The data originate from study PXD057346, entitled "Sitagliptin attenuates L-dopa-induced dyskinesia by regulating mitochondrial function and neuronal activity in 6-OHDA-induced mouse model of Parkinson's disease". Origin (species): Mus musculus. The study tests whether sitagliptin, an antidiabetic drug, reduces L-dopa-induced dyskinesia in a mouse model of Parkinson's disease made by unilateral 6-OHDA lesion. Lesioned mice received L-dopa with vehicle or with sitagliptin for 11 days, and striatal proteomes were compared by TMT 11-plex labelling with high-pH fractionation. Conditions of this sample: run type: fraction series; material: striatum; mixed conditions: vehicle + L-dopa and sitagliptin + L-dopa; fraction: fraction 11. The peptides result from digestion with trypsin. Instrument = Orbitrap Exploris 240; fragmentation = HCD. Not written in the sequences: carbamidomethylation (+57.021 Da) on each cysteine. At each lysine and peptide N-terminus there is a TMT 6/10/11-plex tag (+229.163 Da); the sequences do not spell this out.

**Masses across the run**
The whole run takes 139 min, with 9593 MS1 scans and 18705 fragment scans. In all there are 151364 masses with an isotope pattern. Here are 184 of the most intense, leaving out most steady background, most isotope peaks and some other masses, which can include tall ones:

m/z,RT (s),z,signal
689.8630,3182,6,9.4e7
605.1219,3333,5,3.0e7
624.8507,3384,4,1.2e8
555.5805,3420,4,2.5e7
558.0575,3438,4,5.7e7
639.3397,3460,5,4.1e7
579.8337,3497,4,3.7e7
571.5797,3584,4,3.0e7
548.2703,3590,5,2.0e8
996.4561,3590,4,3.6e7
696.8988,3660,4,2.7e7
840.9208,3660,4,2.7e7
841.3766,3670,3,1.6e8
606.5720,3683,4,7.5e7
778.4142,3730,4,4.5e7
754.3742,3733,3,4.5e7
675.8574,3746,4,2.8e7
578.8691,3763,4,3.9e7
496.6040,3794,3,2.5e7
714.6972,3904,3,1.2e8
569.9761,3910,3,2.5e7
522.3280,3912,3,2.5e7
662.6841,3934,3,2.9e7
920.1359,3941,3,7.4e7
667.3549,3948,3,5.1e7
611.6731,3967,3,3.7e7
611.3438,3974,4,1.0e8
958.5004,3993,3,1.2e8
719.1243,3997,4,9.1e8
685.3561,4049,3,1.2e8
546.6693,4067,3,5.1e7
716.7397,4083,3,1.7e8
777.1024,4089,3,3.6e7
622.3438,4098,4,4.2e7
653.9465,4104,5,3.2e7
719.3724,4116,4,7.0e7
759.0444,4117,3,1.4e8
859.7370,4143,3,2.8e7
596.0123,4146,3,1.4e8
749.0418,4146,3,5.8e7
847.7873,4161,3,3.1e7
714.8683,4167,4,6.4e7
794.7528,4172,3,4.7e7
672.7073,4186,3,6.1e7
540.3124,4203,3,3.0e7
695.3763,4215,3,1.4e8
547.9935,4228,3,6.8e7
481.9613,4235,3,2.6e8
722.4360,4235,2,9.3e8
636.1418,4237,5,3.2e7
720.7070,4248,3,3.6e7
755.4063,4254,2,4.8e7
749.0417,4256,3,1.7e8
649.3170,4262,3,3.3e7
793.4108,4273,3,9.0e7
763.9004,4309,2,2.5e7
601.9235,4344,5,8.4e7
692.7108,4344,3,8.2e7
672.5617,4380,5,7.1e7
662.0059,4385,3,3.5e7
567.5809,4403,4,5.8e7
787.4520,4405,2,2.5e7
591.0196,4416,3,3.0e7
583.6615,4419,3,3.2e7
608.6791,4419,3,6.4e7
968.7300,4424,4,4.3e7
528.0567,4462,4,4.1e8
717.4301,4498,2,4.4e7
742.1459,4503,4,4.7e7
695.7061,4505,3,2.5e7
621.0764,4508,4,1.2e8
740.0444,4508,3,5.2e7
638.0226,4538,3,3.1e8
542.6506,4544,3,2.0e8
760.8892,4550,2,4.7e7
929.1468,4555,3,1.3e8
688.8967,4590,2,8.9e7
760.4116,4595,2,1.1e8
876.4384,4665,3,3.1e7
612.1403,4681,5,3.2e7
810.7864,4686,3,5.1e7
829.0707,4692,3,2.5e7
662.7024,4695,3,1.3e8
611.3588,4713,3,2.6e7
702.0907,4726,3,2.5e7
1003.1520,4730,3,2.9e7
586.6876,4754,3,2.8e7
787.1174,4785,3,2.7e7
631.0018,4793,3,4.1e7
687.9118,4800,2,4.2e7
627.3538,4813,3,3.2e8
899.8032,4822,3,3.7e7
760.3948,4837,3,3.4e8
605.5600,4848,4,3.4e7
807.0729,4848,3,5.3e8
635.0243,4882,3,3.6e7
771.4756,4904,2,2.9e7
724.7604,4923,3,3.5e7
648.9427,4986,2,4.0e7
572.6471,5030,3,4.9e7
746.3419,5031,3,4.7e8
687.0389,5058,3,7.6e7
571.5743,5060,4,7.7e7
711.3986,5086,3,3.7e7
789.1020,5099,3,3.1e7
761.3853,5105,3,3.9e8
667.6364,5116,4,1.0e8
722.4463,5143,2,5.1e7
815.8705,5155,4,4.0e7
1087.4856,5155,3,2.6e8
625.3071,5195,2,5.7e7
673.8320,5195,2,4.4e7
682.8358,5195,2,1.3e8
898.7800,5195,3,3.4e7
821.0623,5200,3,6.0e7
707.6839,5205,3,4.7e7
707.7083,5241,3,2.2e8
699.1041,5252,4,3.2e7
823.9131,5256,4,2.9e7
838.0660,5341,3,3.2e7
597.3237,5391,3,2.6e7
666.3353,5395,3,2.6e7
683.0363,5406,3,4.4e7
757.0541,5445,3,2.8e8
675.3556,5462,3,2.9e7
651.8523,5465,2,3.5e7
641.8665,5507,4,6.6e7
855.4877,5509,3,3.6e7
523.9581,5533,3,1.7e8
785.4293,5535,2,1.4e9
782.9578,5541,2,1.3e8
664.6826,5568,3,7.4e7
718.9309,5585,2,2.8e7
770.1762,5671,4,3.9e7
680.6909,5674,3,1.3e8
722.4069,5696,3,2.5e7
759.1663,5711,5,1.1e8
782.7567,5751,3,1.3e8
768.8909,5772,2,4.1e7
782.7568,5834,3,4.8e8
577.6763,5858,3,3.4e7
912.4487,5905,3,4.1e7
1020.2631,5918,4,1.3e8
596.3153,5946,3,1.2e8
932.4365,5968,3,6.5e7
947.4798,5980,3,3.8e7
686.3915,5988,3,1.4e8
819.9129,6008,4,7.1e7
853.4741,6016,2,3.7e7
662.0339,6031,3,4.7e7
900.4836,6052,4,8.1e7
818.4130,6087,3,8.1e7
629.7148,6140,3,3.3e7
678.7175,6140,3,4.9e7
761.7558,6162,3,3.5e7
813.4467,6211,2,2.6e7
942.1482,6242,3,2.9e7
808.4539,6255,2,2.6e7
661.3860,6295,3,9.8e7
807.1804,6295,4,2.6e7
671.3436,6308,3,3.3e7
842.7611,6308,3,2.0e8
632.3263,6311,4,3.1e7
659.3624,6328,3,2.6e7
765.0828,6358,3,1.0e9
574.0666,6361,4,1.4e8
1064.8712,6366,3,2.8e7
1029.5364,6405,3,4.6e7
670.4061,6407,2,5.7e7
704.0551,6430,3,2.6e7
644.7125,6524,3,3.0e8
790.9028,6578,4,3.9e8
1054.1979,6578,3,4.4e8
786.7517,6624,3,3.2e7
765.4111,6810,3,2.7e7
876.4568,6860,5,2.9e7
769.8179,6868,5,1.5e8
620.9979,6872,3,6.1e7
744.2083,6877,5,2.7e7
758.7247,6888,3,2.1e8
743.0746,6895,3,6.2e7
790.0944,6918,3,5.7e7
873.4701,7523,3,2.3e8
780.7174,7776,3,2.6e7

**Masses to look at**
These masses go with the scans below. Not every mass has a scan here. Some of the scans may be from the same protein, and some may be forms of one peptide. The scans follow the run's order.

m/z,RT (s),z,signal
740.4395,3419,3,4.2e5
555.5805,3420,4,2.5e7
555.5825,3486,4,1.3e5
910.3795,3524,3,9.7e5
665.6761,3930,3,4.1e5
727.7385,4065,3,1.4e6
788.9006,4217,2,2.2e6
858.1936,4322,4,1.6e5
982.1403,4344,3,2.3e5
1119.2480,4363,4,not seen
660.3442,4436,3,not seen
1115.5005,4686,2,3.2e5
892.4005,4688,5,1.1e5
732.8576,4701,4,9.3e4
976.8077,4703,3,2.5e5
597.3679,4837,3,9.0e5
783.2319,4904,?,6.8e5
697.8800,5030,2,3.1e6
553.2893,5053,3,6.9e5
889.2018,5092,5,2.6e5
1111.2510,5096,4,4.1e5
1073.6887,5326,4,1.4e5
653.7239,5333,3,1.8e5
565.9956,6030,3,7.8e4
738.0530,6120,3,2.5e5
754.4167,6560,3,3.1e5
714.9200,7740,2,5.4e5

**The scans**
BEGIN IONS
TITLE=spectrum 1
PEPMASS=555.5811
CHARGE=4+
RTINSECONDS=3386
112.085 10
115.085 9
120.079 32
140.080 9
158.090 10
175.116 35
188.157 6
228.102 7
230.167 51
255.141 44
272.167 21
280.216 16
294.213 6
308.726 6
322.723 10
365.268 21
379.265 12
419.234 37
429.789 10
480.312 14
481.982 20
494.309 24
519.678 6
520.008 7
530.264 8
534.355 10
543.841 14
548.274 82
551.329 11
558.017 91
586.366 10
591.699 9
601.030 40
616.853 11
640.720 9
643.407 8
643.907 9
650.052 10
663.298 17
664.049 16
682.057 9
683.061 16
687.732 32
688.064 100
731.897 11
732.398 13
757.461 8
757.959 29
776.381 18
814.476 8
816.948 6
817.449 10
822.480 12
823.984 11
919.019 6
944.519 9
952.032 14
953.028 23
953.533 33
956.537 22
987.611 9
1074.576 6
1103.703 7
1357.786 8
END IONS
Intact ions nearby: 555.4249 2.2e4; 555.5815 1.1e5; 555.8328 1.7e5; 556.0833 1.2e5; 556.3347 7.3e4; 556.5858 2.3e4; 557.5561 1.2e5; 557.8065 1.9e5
Ranked matches:
#1 KGLTEVKIDEFPR - secure
Protein: Acetyl-CoA acetyltransferase, cytosolic (Acat2, Q8CAY6)
Interpreted peaks:
- 175.116: y1
- 272.167: y2
- 419.234: y3
- 548.274: y4
- 663.298: y5
- 776.381: y6
- 616.853: y8++
- 731.897: y10++
- 816.948: y12++
- 294.213: b1++
- 322.723: b2++
- 379.265: b3++
- 429.789: b4++
- 987.611: b5
- 494.309: b5++
- 543.841: b6++
- 481.982: b7+++
- 519.678: b8+++
- 558.017: b9+++
- 601.030: b10+++
- 650.052: b11+++
- 158.090: y1-NH3
- 255.141: y2-NH3
- 530.264: y4-H2O
- 551.329: precursor-NH3++++
- 586.366: internal-EVK
- 112.085: imm(R-NH3)
- 120.079: imm(F)
- 230.167: tag ion
- 520.008: b8+++ isotope
- 732.398: y10++ isotope
- 817.449: y12++ isotope

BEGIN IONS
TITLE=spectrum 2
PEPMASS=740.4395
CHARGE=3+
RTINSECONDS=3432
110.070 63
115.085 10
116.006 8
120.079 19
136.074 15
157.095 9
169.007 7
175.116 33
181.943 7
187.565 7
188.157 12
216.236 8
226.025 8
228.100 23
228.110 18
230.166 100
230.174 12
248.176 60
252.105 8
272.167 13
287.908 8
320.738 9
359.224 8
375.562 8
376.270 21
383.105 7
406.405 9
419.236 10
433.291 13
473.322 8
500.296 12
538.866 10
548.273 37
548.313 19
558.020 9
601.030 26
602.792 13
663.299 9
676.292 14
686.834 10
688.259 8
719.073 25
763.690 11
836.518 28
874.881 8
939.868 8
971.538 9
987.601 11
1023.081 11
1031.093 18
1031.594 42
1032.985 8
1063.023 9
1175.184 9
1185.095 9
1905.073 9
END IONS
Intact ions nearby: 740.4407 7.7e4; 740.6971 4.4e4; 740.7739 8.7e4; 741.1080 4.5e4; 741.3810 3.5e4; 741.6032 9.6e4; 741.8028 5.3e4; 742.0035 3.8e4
The same neutral mass as scan 1, in a different charge state. The peaks in common include that scan's b5, y1, y2, y3, y4 and y5.
Ranked matches:
#1 KGLTEVKIDEFPR - probable
Protein: Acetyl-CoA acetyltransferase, cytosolic (Acat2, Q8CAY6)
Interpreted peaks:
- 175.116: y1
- 272.167: y2
- 419.236: y3
- 548.273: y4
- 663.299: y5
- 987.601: b5
- 836.518: b9++
- 120.079: imm(F)
- 230.166: tag ion

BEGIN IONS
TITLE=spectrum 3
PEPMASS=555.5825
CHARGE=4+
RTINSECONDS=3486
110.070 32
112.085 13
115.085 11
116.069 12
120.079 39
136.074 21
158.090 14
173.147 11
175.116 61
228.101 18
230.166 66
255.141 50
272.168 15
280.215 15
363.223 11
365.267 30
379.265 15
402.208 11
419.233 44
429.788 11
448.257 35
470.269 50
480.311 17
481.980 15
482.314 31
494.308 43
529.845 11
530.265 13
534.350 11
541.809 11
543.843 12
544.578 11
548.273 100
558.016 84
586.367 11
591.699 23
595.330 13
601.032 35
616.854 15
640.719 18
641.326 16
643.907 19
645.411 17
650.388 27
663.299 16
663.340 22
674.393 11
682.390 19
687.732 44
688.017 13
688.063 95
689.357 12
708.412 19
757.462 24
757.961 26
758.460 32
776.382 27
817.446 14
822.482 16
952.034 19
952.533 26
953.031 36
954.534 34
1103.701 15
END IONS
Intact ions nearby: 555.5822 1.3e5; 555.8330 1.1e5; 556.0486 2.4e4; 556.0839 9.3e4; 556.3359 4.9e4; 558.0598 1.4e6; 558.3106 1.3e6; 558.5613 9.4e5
The same neutral mass as scan 2, at another charge. The peaks in common include scan 2's y1, y2, y3, y4 and y5.
Ranked matches:
#1 KGLTEVKIDEFPR - secure
Protein: Acetyl-CoA acetyltransferase, cytosolic (Acat2, Q8CAY6)
Interpreted peaks:
- 175.116: y1
- 272.168: y2
- 419.233: y3
- 548.273: y4
- 663.299: y5
- 776.382: y6
- 616.854: y8++
- 379.265: b3++
- 429.788: b4++
- 494.308: b5++
- 543.843: b6++
- 481.980: b7+++
- 558.016: b9+++
- 601.032: b10+++
- 158.090: y1-NH3
- 255.141: y2-NH3
- 402.208: y3-NH3
- 530.265: y4-H2O
- 586.367: internal-EVK
- 112.085: imm(R-NH3)
- 120.079: imm(F)
- 230.166: tag ion

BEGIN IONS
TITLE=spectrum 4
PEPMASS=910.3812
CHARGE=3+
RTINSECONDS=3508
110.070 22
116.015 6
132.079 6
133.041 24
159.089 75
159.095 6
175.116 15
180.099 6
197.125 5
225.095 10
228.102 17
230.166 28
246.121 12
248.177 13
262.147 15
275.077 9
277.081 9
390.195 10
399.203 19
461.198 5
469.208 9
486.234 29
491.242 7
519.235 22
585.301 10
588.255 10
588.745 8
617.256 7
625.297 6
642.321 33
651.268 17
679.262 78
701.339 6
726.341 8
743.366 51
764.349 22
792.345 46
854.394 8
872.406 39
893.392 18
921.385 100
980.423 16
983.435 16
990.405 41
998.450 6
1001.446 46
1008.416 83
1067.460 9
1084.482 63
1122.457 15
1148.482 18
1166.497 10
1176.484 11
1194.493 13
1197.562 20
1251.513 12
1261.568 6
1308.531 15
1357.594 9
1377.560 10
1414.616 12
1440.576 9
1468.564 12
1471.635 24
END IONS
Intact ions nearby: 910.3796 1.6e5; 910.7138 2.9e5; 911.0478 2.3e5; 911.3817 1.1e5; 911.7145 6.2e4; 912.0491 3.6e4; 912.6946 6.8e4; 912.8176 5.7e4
Ranked matches:
#1 CECIESWGGCIM[Oxidation]EETGVSHSR - secure
Protein: Disintegrin and metalloproteinase domain-containing protein 23 (Adam23, Q9R1V7)
Interpreted peaks:
- 175.116: y1
- 262.147: y2
- 399.203: y3
- 486.234: y4
- 585.301: y5
- 642.321: y6
- 743.366: y7
- 872.406: y8
- 1001.446: y9
- 1148.482: y10
- 1261.568: y11
- 390.195: b1
- 519.235: b2
- 679.262: b3
- 792.345: b4
- 921.385: b5
- 1008.416: b6
- 1194.493: b7
- 1251.513: b8
- 1308.531: b9
- 1468.564: b10
- 469.208: y4-NH3
- 625.297: y6-NH3
- 726.341: y7-NH3
- 854.394: y8-H2O
- 983.435: y9-H2O
- 1084.482: y10-CH4SO
- 1197.562: y11-CH4SO
- 1357.594: y12-CH4SO
- 1414.616: y13-CH4SO
- 1471.635: y14-CH4SO
- 990.405: b6-H2O
- 1176.484: b7-H2O
- 491.242: a2
- 651.268: a3
- 764.349: a4
- 893.392: a5
- 980.423: a6
- 1166.497: a7
- 1440.576: a10
- 225.095: internal-SH
- 275.077: internal-GGC
- 277.081: internal-M[Oxidation]E
- 110.070: imm(H)
- 133.041: imm(C(cam))
- 159.089: imm(W)
- 230.166: tag ion

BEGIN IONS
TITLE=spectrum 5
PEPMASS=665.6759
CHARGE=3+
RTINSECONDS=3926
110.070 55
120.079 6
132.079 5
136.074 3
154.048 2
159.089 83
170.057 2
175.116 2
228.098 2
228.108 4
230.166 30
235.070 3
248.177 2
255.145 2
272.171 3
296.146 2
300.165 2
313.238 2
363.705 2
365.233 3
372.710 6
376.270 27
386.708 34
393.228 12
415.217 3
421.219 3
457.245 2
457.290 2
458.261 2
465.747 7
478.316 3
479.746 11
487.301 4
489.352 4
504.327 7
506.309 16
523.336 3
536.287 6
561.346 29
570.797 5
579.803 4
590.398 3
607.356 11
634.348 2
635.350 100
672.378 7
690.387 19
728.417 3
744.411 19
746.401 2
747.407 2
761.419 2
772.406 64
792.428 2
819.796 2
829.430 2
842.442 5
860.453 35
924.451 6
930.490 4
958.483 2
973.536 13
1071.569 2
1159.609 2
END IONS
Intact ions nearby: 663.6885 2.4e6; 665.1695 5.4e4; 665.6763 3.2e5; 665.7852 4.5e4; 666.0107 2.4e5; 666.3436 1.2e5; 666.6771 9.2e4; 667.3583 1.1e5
Ranked matches:
#1 YLEHWLSM[Oxidation]EGQK - secure
Protein: Phosphoenolpyruvate carboxykinase [GTP], mitochondrial (Pck2, Q8BH04)
Interpreted peaks:
- 376.270: y1
- 504.327: y2
- 561.346: y3
- 690.387: y4
- 924.451: y6
- 393.228: b1
- 506.309: b2
- 635.350: b3
- 772.406: b4
- 386.708: b4++
- 958.483: b5
- 479.746: b5++
- 1071.569: b6
- 536.287: b6++
- 579.803: b7++
- 487.301: y2-NH3
- 672.378: y4-H2O
- 860.453: y6-CH4SO
- 973.536: y7-CH4SO
- 1159.609: y8-CH4SO
- 570.797: b7-H2O++
- 365.233: a1
- 478.316: a2
- 607.356: a3
- 744.411: a4
- 930.490: a5
- 235.070: internal-SM[Oxidation]
- 272.171: internal-WL-CO
- 300.165: internal-WL
- 110.070: imm(H)
- 136.074: imm(Y)
- 159.089: imm(W)
- 230.166: tag ion

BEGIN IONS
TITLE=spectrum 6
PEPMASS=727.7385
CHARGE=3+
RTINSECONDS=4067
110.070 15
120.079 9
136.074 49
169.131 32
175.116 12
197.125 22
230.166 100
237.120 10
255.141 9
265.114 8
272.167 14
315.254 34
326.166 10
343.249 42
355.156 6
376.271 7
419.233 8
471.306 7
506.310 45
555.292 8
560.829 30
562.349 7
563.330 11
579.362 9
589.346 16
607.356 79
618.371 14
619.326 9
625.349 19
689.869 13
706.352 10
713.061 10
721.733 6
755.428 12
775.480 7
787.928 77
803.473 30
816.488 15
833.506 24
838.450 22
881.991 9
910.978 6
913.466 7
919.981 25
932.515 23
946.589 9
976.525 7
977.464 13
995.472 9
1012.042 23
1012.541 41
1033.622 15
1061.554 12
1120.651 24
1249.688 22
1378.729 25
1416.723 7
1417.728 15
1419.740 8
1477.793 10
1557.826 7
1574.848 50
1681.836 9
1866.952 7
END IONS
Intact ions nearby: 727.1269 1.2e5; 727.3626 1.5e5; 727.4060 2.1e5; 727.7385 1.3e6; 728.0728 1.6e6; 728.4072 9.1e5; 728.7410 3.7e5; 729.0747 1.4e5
Ranked matches:
#1 IYTPVEESSIGKFPR - secure
Protein: Anaphase-promoting complex subunit 10 (Anapc10, Q8K2H6)
Interpreted peaks:
- 175.116: y1
- 272.167: y2
- 419.233: y3
- 833.506: y5
- 946.589: y6
- 1033.622: y7
- 1120.651: y8
- 560.829: y8++
- 1249.688: y9
- 625.349: y9++
- 1378.729: y10
- 689.869: y10++
- 1477.793: y11
- 1574.848: y12
- 787.928: y12++
- 838.450: y13++
- 919.981: y14++
- 343.249: b1
- 506.310: b2
- 607.356: b3
- 803.473: b5
- 932.515: b6
- 1061.554: b7
- 881.991: b12++
- 255.141: y2-NH3
- 816.488: y5-NH3
- 1557.826: y12-NH3
- 910.978: y14-H2O++
- 589.346: b3-H2O
- 315.254: a1
- 579.362: a3
- 775.480: a5
- 721.733: precursor-H2O+++
- 169.131: internal-PV-CO
- 197.125: internal-PV
- 237.120: internal-YT-CO
- 265.114: internal-YT
- 326.166: internal-PVE
- 562.349: internal-GKF
- 120.079: imm(F)
- 136.074: imm(Y)
- 230.166: tag ion

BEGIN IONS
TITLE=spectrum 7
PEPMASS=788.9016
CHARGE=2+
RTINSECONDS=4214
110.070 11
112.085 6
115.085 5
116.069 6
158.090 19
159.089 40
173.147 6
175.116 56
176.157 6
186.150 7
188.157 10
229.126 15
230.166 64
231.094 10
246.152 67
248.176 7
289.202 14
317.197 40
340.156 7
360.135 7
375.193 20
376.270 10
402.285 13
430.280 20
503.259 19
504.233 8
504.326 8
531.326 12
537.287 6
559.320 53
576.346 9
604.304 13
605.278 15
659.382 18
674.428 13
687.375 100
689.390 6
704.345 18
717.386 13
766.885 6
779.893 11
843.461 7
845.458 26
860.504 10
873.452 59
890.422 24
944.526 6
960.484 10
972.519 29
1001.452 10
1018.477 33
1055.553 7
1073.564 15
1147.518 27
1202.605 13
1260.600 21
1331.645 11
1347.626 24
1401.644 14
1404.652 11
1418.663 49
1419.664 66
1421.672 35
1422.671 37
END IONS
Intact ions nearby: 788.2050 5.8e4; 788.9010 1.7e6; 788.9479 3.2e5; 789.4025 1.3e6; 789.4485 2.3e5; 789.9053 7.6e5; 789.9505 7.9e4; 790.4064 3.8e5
Ranked matches:
#1 SLEQWVTEEAR - secure
Protein: Cytochrome P450 (Cyp2d22, Q9JKY7)
Interpreted peaks:
- 175.116: y1
- 246.152: y2
- 375.193: y3
- 504.233: y4
- 605.278: y5
- 704.345: y6
- 890.422: y7
- 1018.477: y8
- 1147.518: y9
- 1260.600: y10
- 317.197: b1
- 430.280: b2
- 559.320: b3
- 687.375: b4
- 873.452: b5
- 972.519: b6
- 1073.564: b7
- 1202.605: b8
- 1331.645: b9
- 158.090: y1-NH3
- 229.126: y2-NH3
- 1001.452: y8-NH3
- 1055.553: b7-H2O
- 289.202: a1
- 402.285: a2
- 531.326: a3
- 659.382: a4
- 845.458: a5
- 944.526: a6
- 779.893: precursor-H2O++
- 231.094: internal-TE
- 360.135: internal-TEE
- 112.085: imm(R-NH3)
- 159.089: imm(W)
- 230.166: tag ion

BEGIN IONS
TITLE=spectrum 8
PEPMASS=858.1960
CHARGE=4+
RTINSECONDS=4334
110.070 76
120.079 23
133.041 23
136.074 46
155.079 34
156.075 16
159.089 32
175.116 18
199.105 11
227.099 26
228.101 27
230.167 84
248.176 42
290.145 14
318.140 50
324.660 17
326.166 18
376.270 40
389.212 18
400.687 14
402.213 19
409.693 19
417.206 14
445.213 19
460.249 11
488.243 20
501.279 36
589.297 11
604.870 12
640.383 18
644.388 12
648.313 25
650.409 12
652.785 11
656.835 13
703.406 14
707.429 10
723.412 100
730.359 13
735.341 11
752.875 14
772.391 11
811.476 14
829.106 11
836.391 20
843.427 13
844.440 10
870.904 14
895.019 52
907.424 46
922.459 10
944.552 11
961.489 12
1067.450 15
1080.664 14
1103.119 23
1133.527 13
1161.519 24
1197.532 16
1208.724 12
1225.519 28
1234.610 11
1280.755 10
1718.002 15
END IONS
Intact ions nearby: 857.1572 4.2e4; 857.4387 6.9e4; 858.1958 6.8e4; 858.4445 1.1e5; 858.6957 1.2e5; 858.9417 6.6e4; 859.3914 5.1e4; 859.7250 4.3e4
Ranked matches:
#1 GDVM[Oxidation]STACGTPGYVAPEVLAQKPYSK - secure
Protein: Calcium/calmodulin-dependent protein kinase type 1D (Camk1d, Q8BW96)
Interpreted peaks:
- 376.270: y1
- 723.412: y4
- 1080.664: y5
- 1208.724: y6
- 604.870: y6++
- 640.383: y7++
- 1718.002: y11
- 895.019: y12++
- 944.552: y13++
- 703.406: y15+++
- 1103.119: y16++
- 402.213: b2
- 501.279: b3
- 648.313: b4
- 735.341: b5
- 836.391: b6
- 907.424: b7
- 1067.450: b8
- 1225.519: b10
- 772.391: b6-CH4SO
- 843.427: b7-CH4SO
- 1161.519: b10-CH4SO
- 1197.532: a10
- 318.140: internal-PGY
- 326.166: internal-PEV
- 417.206: internal-PGYV
- 488.243: internal-PGYVA
- 133.041: imm(C(cam))
- 136.074: imm(Y)
- 230.167: tag ion

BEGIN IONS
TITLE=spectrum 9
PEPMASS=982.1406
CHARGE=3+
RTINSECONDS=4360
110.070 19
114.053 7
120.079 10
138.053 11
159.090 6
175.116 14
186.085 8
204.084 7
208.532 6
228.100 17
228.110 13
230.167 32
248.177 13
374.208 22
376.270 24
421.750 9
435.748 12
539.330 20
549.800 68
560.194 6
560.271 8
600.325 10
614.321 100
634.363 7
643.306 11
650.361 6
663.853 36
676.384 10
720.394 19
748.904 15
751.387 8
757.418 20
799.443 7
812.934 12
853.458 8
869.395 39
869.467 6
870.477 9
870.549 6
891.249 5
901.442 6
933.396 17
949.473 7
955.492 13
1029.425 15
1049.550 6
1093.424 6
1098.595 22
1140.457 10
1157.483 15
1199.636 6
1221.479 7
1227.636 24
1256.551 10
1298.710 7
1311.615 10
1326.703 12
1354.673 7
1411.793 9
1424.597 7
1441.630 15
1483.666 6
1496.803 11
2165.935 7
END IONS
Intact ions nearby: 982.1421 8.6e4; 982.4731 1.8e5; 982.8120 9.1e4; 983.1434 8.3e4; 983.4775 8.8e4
Ranked matches:
#1 RVQQEIDEVIGQVQCPEM[Oxidation]ADQAR - secure
Protein: Cytochrome P450 (Cyp2d22, Q9JKY7)
Interpreted peaks:
- 175.116: y1
- 374.208: y3
- 560.271: y5
- 933.396: y8
- 1093.424: y9
- 1221.479: y10
- 435.748: b5++
- 1098.595: b7
- 549.800: b7++
- 1227.636: b8
- 614.321: b8++
- 1326.703: b9
- 663.853: b9++
- 720.394: b10++
- 1496.803: b11
- 748.904: b11++
- 812.934: b12++
- 643.306: y6-CH4SO
- 869.395: y8-CH4SO
- 1029.425: y9-CH4SO
- 1157.483: y10-CH4SO
- 1256.551: y11-CH4SO
- 1441.630: y13-CH4SO
- 853.458: b5-NH3
- 1199.636: a8
- 1298.710: a9
- 186.085: internal-GQ
- 560.194: internal-PEM[Oxidation]AD
- 230.167: tag ion

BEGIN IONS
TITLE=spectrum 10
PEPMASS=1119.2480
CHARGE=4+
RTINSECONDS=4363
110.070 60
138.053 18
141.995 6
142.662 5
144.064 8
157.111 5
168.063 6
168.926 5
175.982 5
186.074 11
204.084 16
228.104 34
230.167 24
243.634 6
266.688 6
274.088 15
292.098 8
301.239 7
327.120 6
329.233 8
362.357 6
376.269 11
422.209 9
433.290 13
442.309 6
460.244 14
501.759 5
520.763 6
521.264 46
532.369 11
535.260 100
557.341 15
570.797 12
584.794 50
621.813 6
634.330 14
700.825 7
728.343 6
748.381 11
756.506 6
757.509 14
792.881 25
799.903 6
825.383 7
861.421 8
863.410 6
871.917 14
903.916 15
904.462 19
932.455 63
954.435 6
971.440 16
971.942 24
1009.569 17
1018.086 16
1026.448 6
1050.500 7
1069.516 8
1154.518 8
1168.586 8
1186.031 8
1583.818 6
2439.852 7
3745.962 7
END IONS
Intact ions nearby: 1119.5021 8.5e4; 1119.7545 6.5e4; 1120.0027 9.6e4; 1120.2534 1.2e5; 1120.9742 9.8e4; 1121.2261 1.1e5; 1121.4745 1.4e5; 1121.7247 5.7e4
Ranked matches:
#1 VIDCSGAHVVLDDDTDVGYVEDGTPCGPSM[Oxidation]M[Oxidation]CLDRK - probable
Protein: Disintegrin and metalloproteinase domain-containing protein 23 (Adam23, Q9R1V7)
Interpreted peaks:
- 376.269: y1
- 532.369: y2
- 266.688: y2++
- 728.343: y10++
- 329.233: b1
- 557.341: b3
- 861.421: b6
- 932.455: b7
- 1069.516: b8
- 535.260: b8++
- 1168.586: b9
- 584.794: b9++
- 634.330: b10++
- 748.381: b12++
- 863.410: b14++
- 971.440: b16++
- 301.239: a1
- 904.462: a7
- 110.070: imm(H)
- 230.167: tag ion
- 971.942: b16++ isotope

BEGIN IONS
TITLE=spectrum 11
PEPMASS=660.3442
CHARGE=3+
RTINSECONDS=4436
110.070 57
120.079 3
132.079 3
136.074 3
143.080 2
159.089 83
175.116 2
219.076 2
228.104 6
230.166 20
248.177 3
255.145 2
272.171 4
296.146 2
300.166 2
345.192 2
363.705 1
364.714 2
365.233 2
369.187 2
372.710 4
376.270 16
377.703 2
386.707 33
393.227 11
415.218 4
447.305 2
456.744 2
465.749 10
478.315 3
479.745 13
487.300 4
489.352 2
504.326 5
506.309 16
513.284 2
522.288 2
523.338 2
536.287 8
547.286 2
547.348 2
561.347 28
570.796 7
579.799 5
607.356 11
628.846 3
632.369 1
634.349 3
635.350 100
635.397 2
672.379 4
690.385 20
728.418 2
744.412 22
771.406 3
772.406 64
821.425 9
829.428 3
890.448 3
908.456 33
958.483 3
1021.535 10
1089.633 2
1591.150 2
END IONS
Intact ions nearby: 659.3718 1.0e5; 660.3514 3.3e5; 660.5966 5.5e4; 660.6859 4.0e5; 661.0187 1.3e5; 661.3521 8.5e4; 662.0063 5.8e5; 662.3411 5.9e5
Relative to scan 5, the neutral mass is about 16.00 Da lighter. Shared peaks include scan 5's b5, b5++, b6++, b7++, y1, y2, y3 and y4. Moved by the same mass: that scan's y6 to 908.456.
Ranked matches:
#1 YLEHWLSMEGQK - secure
Protein: Phosphoenolpyruvate carboxykinase [GTP], mitochondrial (Pck2, Q8BH04)
Interpreted peaks:
- 376.270: y1
- 504.326: y2
- 561.347: y3
- 690.385: y4
- 821.425: y5
- 908.456: y6
- 1021.535: y7
- 393.227: b1
- 506.309: b2
- 635.350: b3
- 772.406: b4
- 386.707: b4++
- 958.483: b5
- 479.745: b5++
- 536.287: b6++
- 579.799: b7++
- 487.300: y2-NH3
- 672.379: y4-H2O
- 890.448: y6-H2O
- 377.703: b4-H2O++
- 570.796: b7-H2O++
- 365.233: a1
- 478.315: a2
- 607.356: a3
- 744.412: a4
- 219.076: internal-SM
- 272.171: internal-WL-CO
- 300.166: internal-WL
- 110.070: imm(H)
- 136.074: imm(Y)
- 159.089: imm(W)
- 230.166: tag ion

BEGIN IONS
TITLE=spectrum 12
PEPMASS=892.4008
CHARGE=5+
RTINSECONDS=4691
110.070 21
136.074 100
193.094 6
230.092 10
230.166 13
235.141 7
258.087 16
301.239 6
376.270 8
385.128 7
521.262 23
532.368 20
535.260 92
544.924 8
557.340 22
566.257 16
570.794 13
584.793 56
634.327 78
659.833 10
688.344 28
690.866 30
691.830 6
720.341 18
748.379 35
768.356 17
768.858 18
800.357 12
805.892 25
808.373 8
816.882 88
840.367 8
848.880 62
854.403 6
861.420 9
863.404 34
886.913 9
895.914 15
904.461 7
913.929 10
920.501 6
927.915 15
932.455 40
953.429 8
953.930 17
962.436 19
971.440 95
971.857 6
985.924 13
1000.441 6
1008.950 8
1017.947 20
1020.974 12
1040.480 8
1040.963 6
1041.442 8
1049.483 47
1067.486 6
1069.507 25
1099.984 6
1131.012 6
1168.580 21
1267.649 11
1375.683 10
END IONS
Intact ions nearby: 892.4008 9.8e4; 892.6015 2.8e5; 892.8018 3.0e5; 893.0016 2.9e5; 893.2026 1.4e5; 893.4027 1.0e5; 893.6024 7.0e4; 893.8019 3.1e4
Compared with scan 10, the neutral mass is about 16.00 Da lighter. Shared peaks include that scan's b9, b9++, b10++, b12++, b14++, b16++, y1 and y2. Moved by the same mass, divided by the ion's charge: that scan's y10++ to 720.341.
Ranked matches:
#1 VIDCSGAHVVLDDDTDVGYVEDGTPCGPSMM[Oxidation]CLDRK - uncertain
#2 VIDCSGAHVVLDDDTDVGYVEDGTPCGPSM[Oxidation]MCLDRK - uncertain
The fragments leave the site open.
Protein: Disintegrin and metalloproteinase domain-containing protein 23 (Adam23, Q9R1V7)
Interpreted peaks (first sequence):
- 376.270: y1
- 532.368: y2
- 920.501: y5
- 691.830: y9++
- 720.341: y10++
- 800.357: y11++
- 848.880: y12++
- 566.257: y12+++
- 927.915: y14++
- 557.340: b3
- 861.420: b6
- 932.455: b7
- 1069.507: b8
- 535.260: b8++
- 1168.580: b9
- 584.793: b9++
- 1267.649: b10
- 634.327: b10++
- 690.866: b11++
- 748.379: b12++
- 805.892: b13++
- 863.404: b14++
- 913.929: b15++
- 971.440: b16++
- 1020.974: b17++
- 1049.483: b18++
- 1131.012: b19++
- 659.833: y9-CH4SO++
- 1375.683: y10-CH4SO
- 688.344: y10-CH4SO++
- 768.356: y11-CH4SO++
- 816.882: y12-CH4SO++
- 840.367: y12-NH3++
- 895.914: y14-CH4SO++
- 1041.442: y16-NH3++
- 854.403: b14-H2O++
- 962.436: b16-H2O++
- 1040.480: b18-H2O++
- 301.239: a1
- 904.461: a7
- 230.092: internal-PC-CO
- 258.087: internal-PC
- 110.070: imm(H)
- 136.074: imm(Y)
- 230.166: tag ion
- 768.858: y11-CH4SO++ isotope

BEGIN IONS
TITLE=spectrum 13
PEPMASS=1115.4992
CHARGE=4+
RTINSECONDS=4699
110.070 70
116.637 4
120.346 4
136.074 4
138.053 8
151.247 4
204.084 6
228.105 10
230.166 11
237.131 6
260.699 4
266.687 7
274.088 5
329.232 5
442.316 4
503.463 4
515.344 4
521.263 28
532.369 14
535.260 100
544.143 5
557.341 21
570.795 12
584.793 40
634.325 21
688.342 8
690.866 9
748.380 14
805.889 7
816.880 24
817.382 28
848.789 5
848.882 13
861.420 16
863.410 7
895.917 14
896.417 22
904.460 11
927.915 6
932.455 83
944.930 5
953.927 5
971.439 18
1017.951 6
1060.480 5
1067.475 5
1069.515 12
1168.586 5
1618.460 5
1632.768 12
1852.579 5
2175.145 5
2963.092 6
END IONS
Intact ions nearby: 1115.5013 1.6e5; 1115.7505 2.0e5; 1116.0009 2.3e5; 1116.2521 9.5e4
Ranked matches:
#1 VIDCSGAHVVLDDDTDVGYVEDGTPCGPSMM[Oxidation]CLDRK at M+1 - uncertain
#2 VIDCSGAHVVLDDDTDVGYVEDGTPCGPSM[Oxidation]MCLDRK at M+1 - uncertain
The fragments leave the site open.
Protein: Disintegrin and metalloproteinase domain-containing protein 23 (Adam23, Q9R1V7)
Interpreted peaks (first sequence):
- 532.369: y2
- 266.687: y2++
- 848.882: y12++
- 927.915: y14++
- 329.232: b1
- 442.316: b2
- 557.341: b3
- 861.420: b6
- 932.455: b7
- 1069.515: b8
- 535.260: b8++
- 1168.586: b9
- 584.793: b9++
- 634.325: b10++
- 690.866: b11++
- 748.380: b12++
- 805.889: b13++
- 863.410: b14++
- 971.439: b16++
- 515.344: y2-NH3
- 1632.768: y12-CH4SO
- 816.880: y12-CH4SO++
- 895.917: y14-CH4SO++
- 904.460: a7
- 237.131: internal-HV
- 110.070: imm(H)
- 136.074: imm(Y)
- 230.166: tag ion
- 817.382: y12-CH4SO++ isotope
- 896.417: y14-CH4SO++ isotope

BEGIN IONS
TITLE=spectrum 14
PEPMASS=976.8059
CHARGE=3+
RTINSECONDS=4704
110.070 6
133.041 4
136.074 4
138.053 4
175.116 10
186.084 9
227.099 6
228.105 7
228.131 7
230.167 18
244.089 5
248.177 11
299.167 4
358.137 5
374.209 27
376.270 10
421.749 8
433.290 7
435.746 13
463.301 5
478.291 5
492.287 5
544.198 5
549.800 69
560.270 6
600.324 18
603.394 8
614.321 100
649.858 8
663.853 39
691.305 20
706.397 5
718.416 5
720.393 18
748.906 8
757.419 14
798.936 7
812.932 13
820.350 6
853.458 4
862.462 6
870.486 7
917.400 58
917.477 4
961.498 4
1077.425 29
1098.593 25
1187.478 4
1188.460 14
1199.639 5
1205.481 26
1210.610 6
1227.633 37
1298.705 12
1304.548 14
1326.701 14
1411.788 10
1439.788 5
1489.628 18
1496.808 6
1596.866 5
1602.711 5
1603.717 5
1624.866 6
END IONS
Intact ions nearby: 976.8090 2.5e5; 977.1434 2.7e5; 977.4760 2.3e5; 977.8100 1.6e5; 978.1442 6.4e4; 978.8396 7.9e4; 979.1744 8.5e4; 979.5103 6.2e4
Compared with scan 9, this peptide measures about 16.00 Da lighter. The peaks in common include scan 9's b9++, b10++, b11, b11++, b12++, y1, y3 and y5. Shifted by that mass: that scan's y8 to 917.400, y9 to 1077.425, y10 to 1205.481.
Ranked matches:
#1 RVQQEIDEVIGQVQCPEMADQAR - secure
Protein: Cytochrome P450 (Cyp2d22, Q9JKY7)
Interpreted peaks:
- 175.116: y1
- 374.209: y3
- 560.270: y5
- 691.305: y6
- 820.350: y7
- 917.400: y8
- 1077.425: y9
- 1205.481: y10
- 1304.548: y11
- 1489.628: y13
- 1602.711: y14
- 870.486: b5
- 435.746: b5++
- 492.287: b6++
- 1098.593: b7
- 549.800: b7++
- 1227.633: b8
- 614.321: b8++
- 1326.701: b9
- 663.853: b9++
- 1439.788: b10
- 720.393: b10++
- 1496.808: b11
- 748.906: b11++
- 1624.866: b12
- 812.932: b12++
- 862.462: b13++
- 1187.478: y10-H2O
- 1188.460: y10-NH3
- 853.458: b5-NH3
- 1210.610: b8-NH3
- 1199.639: a8
- 1298.705: a9
- 1411.788: a10
- 1596.866: a12
- 186.084: internal-GQ
- 227.099: internal-PE
- 228.131: internal-VQ
- 244.089: internal-DQ
- 299.167: internal-IGQ
- 358.137: internal-PEM
- 544.198: internal-PEMAD
- 133.041: imm(C(cam))
- 230.167: tag ion
- 1603.717: y14 isotope

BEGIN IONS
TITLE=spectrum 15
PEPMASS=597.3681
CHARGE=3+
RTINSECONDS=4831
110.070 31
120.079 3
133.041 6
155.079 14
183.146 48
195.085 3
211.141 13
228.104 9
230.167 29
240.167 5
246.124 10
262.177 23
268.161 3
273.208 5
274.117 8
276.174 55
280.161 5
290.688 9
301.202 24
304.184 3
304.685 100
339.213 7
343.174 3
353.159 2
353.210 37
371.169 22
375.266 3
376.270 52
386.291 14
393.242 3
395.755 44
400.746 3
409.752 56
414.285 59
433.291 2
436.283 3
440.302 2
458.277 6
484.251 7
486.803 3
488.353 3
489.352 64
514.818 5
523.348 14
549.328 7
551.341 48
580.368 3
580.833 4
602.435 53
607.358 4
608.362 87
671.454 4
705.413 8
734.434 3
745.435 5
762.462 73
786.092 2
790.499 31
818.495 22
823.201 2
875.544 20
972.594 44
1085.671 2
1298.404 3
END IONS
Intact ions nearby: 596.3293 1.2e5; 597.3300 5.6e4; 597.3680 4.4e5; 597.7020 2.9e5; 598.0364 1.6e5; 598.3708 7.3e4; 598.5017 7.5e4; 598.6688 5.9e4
Ranked matches:
#1 ALHGPLPLCLLK - secure
Protein: Macrophage immunometabolism regulator (Macir, Q8VEB3)
Interpreted peaks:
- 376.270: y1
- 489.352: y2
- 602.435: y3
- 762.462: y4
- 875.544: y5
- 972.594: y6
- 486.803: y6++
- 1085.671: y7
- 301.202: b1
- 414.285: b2
- 551.341: b3
- 276.174: b3++
- 608.362: b4
- 304.685: b4++
- 705.413: b5
- 353.210: b5++
- 818.495: b6
- 409.752: b6++
- 458.277: b7++
- 514.818: b8++
- 745.435: y4-NH3
- 400.746: b6-H2O++
- 273.208: a1
- 386.291: a2
- 523.348: a3
- 580.368: a4
- 790.499: a6
- 155.079: internal-GP
- 183.146: internal-PL-CO
- 195.085: internal-HG
- 211.141: internal-PL
- 246.124: internal-LC-CO
- 268.161: internal-GPL
- 274.117: internal-LC
- 371.169: internal-PLC
- 484.251: internal-LPLC
- 110.070: imm(H)
- 133.041: imm(C(cam))
- 230.167: tag ion

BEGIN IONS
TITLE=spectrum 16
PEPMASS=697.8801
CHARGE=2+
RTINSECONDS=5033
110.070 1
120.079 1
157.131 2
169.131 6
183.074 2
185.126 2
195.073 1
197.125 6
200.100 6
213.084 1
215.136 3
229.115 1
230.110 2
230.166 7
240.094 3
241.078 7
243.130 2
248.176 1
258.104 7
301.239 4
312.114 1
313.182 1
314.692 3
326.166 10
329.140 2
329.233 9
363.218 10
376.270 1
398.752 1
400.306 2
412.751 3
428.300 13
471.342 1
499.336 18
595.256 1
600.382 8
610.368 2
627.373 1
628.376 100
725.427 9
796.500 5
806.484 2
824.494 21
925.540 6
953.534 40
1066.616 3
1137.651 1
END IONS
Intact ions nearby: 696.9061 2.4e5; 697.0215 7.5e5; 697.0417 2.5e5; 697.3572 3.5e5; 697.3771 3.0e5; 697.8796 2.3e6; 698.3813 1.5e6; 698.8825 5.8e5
Ranked matches: unassigned

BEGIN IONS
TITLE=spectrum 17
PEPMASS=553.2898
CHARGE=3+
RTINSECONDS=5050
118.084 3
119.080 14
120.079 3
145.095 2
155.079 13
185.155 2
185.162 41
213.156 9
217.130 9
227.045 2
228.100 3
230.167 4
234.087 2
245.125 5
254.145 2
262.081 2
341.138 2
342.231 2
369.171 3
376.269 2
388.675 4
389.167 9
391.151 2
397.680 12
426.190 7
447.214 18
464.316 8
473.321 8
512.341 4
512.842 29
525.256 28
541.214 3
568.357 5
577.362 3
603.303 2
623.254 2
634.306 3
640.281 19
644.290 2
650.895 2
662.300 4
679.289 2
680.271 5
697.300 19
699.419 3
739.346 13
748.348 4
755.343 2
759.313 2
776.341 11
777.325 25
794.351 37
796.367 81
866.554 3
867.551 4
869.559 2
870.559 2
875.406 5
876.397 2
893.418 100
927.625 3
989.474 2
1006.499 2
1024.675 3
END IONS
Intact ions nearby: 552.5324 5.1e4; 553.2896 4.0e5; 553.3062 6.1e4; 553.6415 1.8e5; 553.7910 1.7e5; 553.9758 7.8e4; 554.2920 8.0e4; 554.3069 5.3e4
Ranked matches:
#1 CTSDTVFLEK - favoured
Protein: Keratinocyte differentiation factor 1 (Kdf1, A2A9F4) (or a close relative), if the peptide is right
Interpreted peaks:
- 376.269: y1
- 794.351: b5
- 893.418: b6
- 776.341: b5-H2O
- 875.406: b6-H2O
- 120.079: imm(F)

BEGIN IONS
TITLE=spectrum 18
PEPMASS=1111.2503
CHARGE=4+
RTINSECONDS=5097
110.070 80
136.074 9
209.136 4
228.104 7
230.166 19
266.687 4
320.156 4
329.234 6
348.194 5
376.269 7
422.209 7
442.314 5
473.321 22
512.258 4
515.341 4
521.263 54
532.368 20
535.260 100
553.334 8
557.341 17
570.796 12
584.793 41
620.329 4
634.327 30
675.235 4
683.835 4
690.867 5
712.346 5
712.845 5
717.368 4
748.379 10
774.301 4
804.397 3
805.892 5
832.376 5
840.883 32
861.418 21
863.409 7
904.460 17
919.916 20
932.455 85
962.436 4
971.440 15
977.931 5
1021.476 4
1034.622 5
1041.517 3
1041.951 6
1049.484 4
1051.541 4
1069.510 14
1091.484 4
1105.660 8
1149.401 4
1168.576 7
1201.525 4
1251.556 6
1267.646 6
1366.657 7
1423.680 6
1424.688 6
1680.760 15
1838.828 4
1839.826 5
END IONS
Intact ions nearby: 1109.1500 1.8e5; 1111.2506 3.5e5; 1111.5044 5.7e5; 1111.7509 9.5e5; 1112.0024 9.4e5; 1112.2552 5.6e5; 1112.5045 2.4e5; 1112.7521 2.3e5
Against scan 10, the neutral mass is about 31.99 Da lighter. Shared peaks include scan 10's b9++, b10++, b12++, b14++, b16++, y1, y2 and y2++. Shifted by that mass, divided by the ion's charge: that scan's y10++ to 712.346.
Ranked matches:
#1 VIDCSGAHVVLDDDTDVGYVEDGTPCGPSMMCLDRK - secure
Protein: Disintegrin and metalloproteinase domain-containing protein 23 (Adam23, Q9R1V7)
Interpreted peaks:
- 376.269: y1
- 532.368: y2
- 266.687: y2++
- 1051.541: y6
- 1366.657: y9
- 683.835: y9++
- 1423.680: y10
- 712.346: y10++
- 1680.760: y12
- 840.883: y12++
- 1838.828: y14
- 919.916: y14++
- 1041.951: y16++
- 1091.484: y17++
- 1201.525: y19++
- 329.234: b1
- 442.314: b2
- 557.341: b3
- 717.368: b4
- 804.397: b5
- 861.418: b6
- 932.455: b7
- 1069.510: b8
- 535.260: b8++
- 1168.576: b9
- 584.793: b9++
- 1267.646: b10
- 634.327: b10++
- 690.867: b11++
- 748.379: b12++
- 805.892: b13++
- 863.409: b14++
- 971.440: b16++
- 1049.484: b18++
- 515.341: y2-NH3
- 832.376: y12-NH3++
- 962.436: b16-H2O++
- 904.460: a7
- 1041.517: a8
- 320.156: internal-VGY
- 110.070: imm(H)
- 136.074: imm(Y)
- 230.166: tag ion
- 712.845: y10++ isotope
- 1424.688: y10 isotope
- 1839.826: y14 isotope

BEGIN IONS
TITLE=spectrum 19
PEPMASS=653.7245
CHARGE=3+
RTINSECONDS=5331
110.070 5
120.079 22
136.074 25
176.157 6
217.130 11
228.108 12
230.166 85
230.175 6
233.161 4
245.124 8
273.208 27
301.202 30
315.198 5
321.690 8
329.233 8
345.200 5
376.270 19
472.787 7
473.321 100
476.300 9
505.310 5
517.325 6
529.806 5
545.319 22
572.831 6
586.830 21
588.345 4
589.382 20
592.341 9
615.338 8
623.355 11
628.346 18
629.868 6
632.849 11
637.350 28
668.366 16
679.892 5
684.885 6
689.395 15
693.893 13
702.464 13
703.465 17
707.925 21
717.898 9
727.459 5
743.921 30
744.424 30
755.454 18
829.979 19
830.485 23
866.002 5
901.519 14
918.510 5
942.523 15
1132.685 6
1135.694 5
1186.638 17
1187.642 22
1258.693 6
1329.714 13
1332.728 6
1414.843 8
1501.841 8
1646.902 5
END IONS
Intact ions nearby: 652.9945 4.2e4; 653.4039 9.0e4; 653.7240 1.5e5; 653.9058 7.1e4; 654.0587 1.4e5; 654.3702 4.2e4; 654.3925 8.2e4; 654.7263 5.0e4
Ranked matches:
#1 APFPLYALRIDPK - secure
Protein: Guanine nucleotide-exchange factor SEC12 (Preb, Q9WUQ2)
Interpreted peaks:
- 376.270: y1
- 473.321: y2
- 588.345: y3
- 1414.843: y10
- 707.925: y10++
- 829.979: y12++
- 301.202: b1
- 545.319: b3
- 755.454: b5
- 918.510: b6
- 629.868: b9++
- 743.921: b11++
- 273.208: a1
- 517.325: a3
- 727.459: a5
- 120.079: imm(F)
- 136.074: imm(Y)
- 230.166: tag ion
- 744.424: b11++ isotope
- 830.485: y12++ isotope

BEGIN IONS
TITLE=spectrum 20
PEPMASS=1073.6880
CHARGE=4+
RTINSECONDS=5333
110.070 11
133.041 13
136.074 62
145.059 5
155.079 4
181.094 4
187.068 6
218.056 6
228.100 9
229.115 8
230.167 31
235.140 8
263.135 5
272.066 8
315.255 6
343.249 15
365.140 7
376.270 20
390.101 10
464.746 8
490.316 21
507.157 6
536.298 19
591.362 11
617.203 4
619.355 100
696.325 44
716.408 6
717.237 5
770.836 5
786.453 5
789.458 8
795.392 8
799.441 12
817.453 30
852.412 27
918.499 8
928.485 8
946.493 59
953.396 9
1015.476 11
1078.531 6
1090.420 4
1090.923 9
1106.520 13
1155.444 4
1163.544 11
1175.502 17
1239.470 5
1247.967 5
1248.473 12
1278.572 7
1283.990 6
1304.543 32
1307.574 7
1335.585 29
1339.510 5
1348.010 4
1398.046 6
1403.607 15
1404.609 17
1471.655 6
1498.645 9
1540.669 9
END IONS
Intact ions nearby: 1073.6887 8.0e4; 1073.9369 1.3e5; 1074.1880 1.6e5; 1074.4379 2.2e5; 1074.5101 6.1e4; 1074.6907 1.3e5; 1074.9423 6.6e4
Ranked matches:
#1 LFEPTECGN[Deamidated]GYVEAGEECDCGFHVECYGVCCK - probable
Protein: Disintegrin and metalloproteinase domain-containing protein 23 (Adam23, Q9R1V7)
Interpreted peaks:
- 376.270: y1
- 536.298: y2
- 696.325: y3
- 795.392: y4
- 852.412: y5
- 1015.476: y6
- 1175.502: y7
- 1304.543: y8
- 1403.607: y9
- 1540.669: y10
- 770.836: y10++
- 1090.420: y15++
- 1247.967: y18++
- 1348.010: y20++
- 343.249: b1
- 490.316: b2
- 619.355: b3
- 716.408: b4
- 817.453: b5
- 946.493: b6
- 1106.520: b7
- 1163.544: b8
- 1278.572: b9
- 1335.585: b10
- 1498.645: b11
- 1239.470: y18-NH3++
- 799.441: b5-H2O
- 928.485: b6-H2O
- 315.255: a1
- 591.362: a3
- 789.458: a5
- 918.499: a6
- 1078.531: a7
- 187.068: internal-GE
- 218.056: internal-CG
- 229.115: internal-VE
- 235.140: internal-YV-CO
- 263.135: internal-YV
- 390.101: internal-CGN[Deamidated]G
- 110.070: imm(H)
- 133.041: imm(C(cam))
- 136.074: imm(Y)
- 230.167: tag ion
- 1090.923: y15++ isotope
- 1248.473: y18++ isotope
- 1404.609: y9 isotope

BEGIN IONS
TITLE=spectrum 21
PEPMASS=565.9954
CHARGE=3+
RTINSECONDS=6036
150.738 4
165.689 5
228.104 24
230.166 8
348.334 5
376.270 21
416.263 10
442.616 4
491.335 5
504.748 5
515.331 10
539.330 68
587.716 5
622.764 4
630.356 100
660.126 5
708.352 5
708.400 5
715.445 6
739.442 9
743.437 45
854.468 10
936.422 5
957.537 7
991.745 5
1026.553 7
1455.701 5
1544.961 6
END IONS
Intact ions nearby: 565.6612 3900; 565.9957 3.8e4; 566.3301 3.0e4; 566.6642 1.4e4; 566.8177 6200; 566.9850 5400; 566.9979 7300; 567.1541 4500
Ranked matches:
#1 SVVN[Deamidated]LVDSIYK - secure
Protein: Disintegrin and metalloproteinase domain-containing protein 23 (Adam23, Q9R1V7)
Interpreted peaks:
- 376.270: y1
- 539.330: y2
- 739.442: y4
- 854.468: y5
- 416.263: b2
- 515.331: b3
- 630.356: b4
- 743.437: b5
- 957.537: b7
- 1026.553: b8-H2O
- 715.445: a5
- 230.166: tag ion

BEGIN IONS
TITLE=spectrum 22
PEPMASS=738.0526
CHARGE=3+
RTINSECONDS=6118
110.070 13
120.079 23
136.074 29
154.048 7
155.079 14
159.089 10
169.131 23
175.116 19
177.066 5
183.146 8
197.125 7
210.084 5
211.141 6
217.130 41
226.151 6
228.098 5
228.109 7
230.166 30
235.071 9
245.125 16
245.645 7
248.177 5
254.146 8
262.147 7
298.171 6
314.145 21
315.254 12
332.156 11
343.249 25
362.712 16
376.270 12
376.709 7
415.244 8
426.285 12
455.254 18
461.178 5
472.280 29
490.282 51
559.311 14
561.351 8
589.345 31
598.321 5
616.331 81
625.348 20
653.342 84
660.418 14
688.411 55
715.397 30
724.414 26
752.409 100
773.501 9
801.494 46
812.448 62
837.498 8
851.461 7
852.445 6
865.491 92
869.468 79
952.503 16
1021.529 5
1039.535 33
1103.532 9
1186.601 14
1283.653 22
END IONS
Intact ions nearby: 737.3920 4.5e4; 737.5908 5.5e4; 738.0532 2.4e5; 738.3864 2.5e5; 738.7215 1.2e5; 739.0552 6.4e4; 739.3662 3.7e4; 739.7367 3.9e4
Ranked matches:
#1 IM[Oxidation]YVLPFSM[Oxidation]GPVGSPLSR - secure
Protein: Phosphoenolpyruvate carboxykinase [GTP], mitochondrial (Pck2, Q8BH04)
Interpreted peaks:
- 175.116: y1
- 262.147: y2
- 472.280: y4
- 559.311: y5
- 616.331: y6
- 715.397: y7
- 812.448: y8
- 869.468: y9
- 1103.532: y11
- 343.249: b1
- 490.282: b2
- 653.342: b3
- 752.409: b4
- 865.491: b5
- 455.254: y4-NH3
- 598.321: y6-H2O
- 851.461: y9-H2O
- 852.445: y9-NH3
- 952.503: y10-CH4SO
- 1039.535: y11-CH4SO
- 1186.601: y12-CH4SO
- 1283.653: y13-CH4SO
- 426.285: b2-CH4SO
- 589.345: b3-CH4SO
- 688.411: b4-CH4SO
- 801.494: b5-CH4SO
- 315.254: a1
- 625.348: a3
- 724.414: a4
- 837.498: a5
- 155.079: internal-GP
- 169.131: internal-PV-CO
- 183.146: internal-LP-CO
- 197.125: internal-PV
- 211.141: internal-LP
- 217.130: internal-PF-CO
- 235.071: internal-SM[Oxidation]
- 245.125: internal-PF
- 254.146: internal-GPV
- 298.171: internal-SPL
- 314.145: internal-PFS-H2O
- 332.156: internal-PFS
- 120.079: imm(F)
- 136.074: imm(Y)
- 230.166: tag ion

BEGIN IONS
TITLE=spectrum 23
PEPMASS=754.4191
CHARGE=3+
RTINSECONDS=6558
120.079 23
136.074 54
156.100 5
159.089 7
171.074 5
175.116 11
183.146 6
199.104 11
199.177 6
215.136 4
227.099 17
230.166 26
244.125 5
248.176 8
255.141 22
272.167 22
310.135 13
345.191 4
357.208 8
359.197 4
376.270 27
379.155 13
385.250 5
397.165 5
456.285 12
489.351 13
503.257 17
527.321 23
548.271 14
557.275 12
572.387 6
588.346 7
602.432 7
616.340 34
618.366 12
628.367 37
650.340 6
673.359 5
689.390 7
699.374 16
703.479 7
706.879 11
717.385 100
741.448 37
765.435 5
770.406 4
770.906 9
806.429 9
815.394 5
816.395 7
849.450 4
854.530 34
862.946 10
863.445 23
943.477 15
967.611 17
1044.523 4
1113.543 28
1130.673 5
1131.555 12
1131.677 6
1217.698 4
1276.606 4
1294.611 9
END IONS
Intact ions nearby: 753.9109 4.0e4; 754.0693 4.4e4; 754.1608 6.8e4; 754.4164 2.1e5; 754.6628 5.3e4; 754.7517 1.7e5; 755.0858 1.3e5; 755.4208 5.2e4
Ranked matches:
#1 DGTITPETSYIILTAAIPR - probable
Protein: Dynein axonemal assembly factor 9 (Dnaaf9, Q7TT23)
Interpreted peaks:
- 175.116: y1
- 272.167: y2
- 385.250: y3
- 456.285: y4
- 527.321: y5
- 628.367: y6
- 741.448: y7
- 854.530: y8
- 967.611: y9
- 1130.673: y10
- 1217.698: y11
- 345.191: b1
- 503.257: b3
- 616.340: b4
- 717.385: b5
- 943.477: b7
- 1044.523: b8
- 1131.555: b9
- 1294.611: b10
- 255.141: y2-NH3
- 699.374: b5-H2O
- 1113.543: b9-H2O
- 1276.606: b10-H2O
- 588.346: a4
- 689.390: a5
- 199.104: internal-TP
- 215.136: internal-TI
- 227.099: internal-PE
- 244.125: internal-TAA
- 357.208: internal-LTAA
- 136.074: imm(Y)
- 230.166: tag ion
- 1131.677: y10 isotope

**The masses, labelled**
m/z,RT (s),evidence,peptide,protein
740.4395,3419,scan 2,KGLTEVKIDEFPR,Acat2
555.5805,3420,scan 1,KGLTEVKIDEFPR,Acat2
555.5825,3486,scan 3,KGLTEVKIDEFPR,Acat2
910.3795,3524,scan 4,CECIESWGGCIM[Oxidation]EETGVSHSR,Adam23
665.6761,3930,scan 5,YLEHWLSM[Oxidation]EGQK,Pck2
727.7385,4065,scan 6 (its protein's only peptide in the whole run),IYTPVEESSIGKFPR,Anapc10 (rests on one peptide)
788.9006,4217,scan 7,SLEQWVTEEAR,Cyp2d22
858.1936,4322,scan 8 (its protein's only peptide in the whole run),GDVM[Oxidation]STACGTPGYVAPEVLAQKPYSK,Camk1d (rests on one peptide)
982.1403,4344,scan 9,RVQQEIDEVIGQVQCPEM[Oxidation]ADQAR,Cyp2d22
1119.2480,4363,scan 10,VIDCSGAHVVLDDDTDVGYVEDGTPCGPSM[Oxidation]M[Oxidation]CLDRK,Adam23
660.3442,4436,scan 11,YLEHWLSMEGQK,Pck2
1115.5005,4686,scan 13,VIDCSGAHVVLDDDTDVGYVEDGTPCGPSMM[Oxidation]CLDRK at M+1 (site uncertain),Adam23
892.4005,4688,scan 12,VIDCSGAHVVLDDDTDVGYVEDGTPCGPSMM[Oxidation]CLDRK (site uncertain),Adam23
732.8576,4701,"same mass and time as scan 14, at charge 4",RVQQEIDEVIGQVQCPEMADQAR,Cyp2d22
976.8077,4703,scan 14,RVQQEIDEVIGQVQCPEMADQAR,Cyp2d22
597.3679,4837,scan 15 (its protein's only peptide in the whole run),ALHGPLPLCLLK,Macir (rests on one peptide)
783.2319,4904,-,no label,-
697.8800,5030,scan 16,no label,-
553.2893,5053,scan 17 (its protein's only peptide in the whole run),CTSDTVFLEK (uncertain),"Kdf1 (or a close relative), if the peptide is right (rests on one peptide)"
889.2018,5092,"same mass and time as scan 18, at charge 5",VIDCSGAHVVLDDDTDVGYVEDGTPCGPSMMCLDRK,Adam23
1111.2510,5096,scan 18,VIDCSGAHVVLDDDTDVGYVEDGTPCGPSMMCLDRK,Adam23
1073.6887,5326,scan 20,LFEPTECGN[Deamidated]GYVEAGEECDCGFHVECYGVCCK,Adam23
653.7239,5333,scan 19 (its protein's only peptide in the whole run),APFPLYALRIDPK,Preb (rests on one peptide)
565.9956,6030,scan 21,SVVN[Deamidated]LVDSIYK,Adam23
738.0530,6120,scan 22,IM[Oxidation]YVLPFSM[Oxidation]GPVGSPLSR,Pck2
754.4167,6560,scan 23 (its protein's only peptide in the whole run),DGTITPETSYIILTAAIPR,Dnaaf9 (rests on one peptide)
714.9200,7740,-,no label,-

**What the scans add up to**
- Scans 4, 10, 12, 13, 18, 20 and 21: 4 peptides of Disintegrin and metalloproteinase domain-containing protein 23 (Adam23, Q9R1V7). These scans cover residues 325-335, 447-467, 496-527 and 686-721 of its 829 residues.
- Scans 5, 11 and 22: 2 peptides of Phosphoenolpyruvate carboxykinase [GTP], mitochondrial (Pck2, Q8BH04). These scans cover residues 156-173 and 511-522 of its 640 residues.
- Scans 7, 9 and 14: 2 peptides of Cytochrome P450 (Cyp2d22, Q9JKY7). These scans cover residues 151-161 and 333-355 of its 500 residues.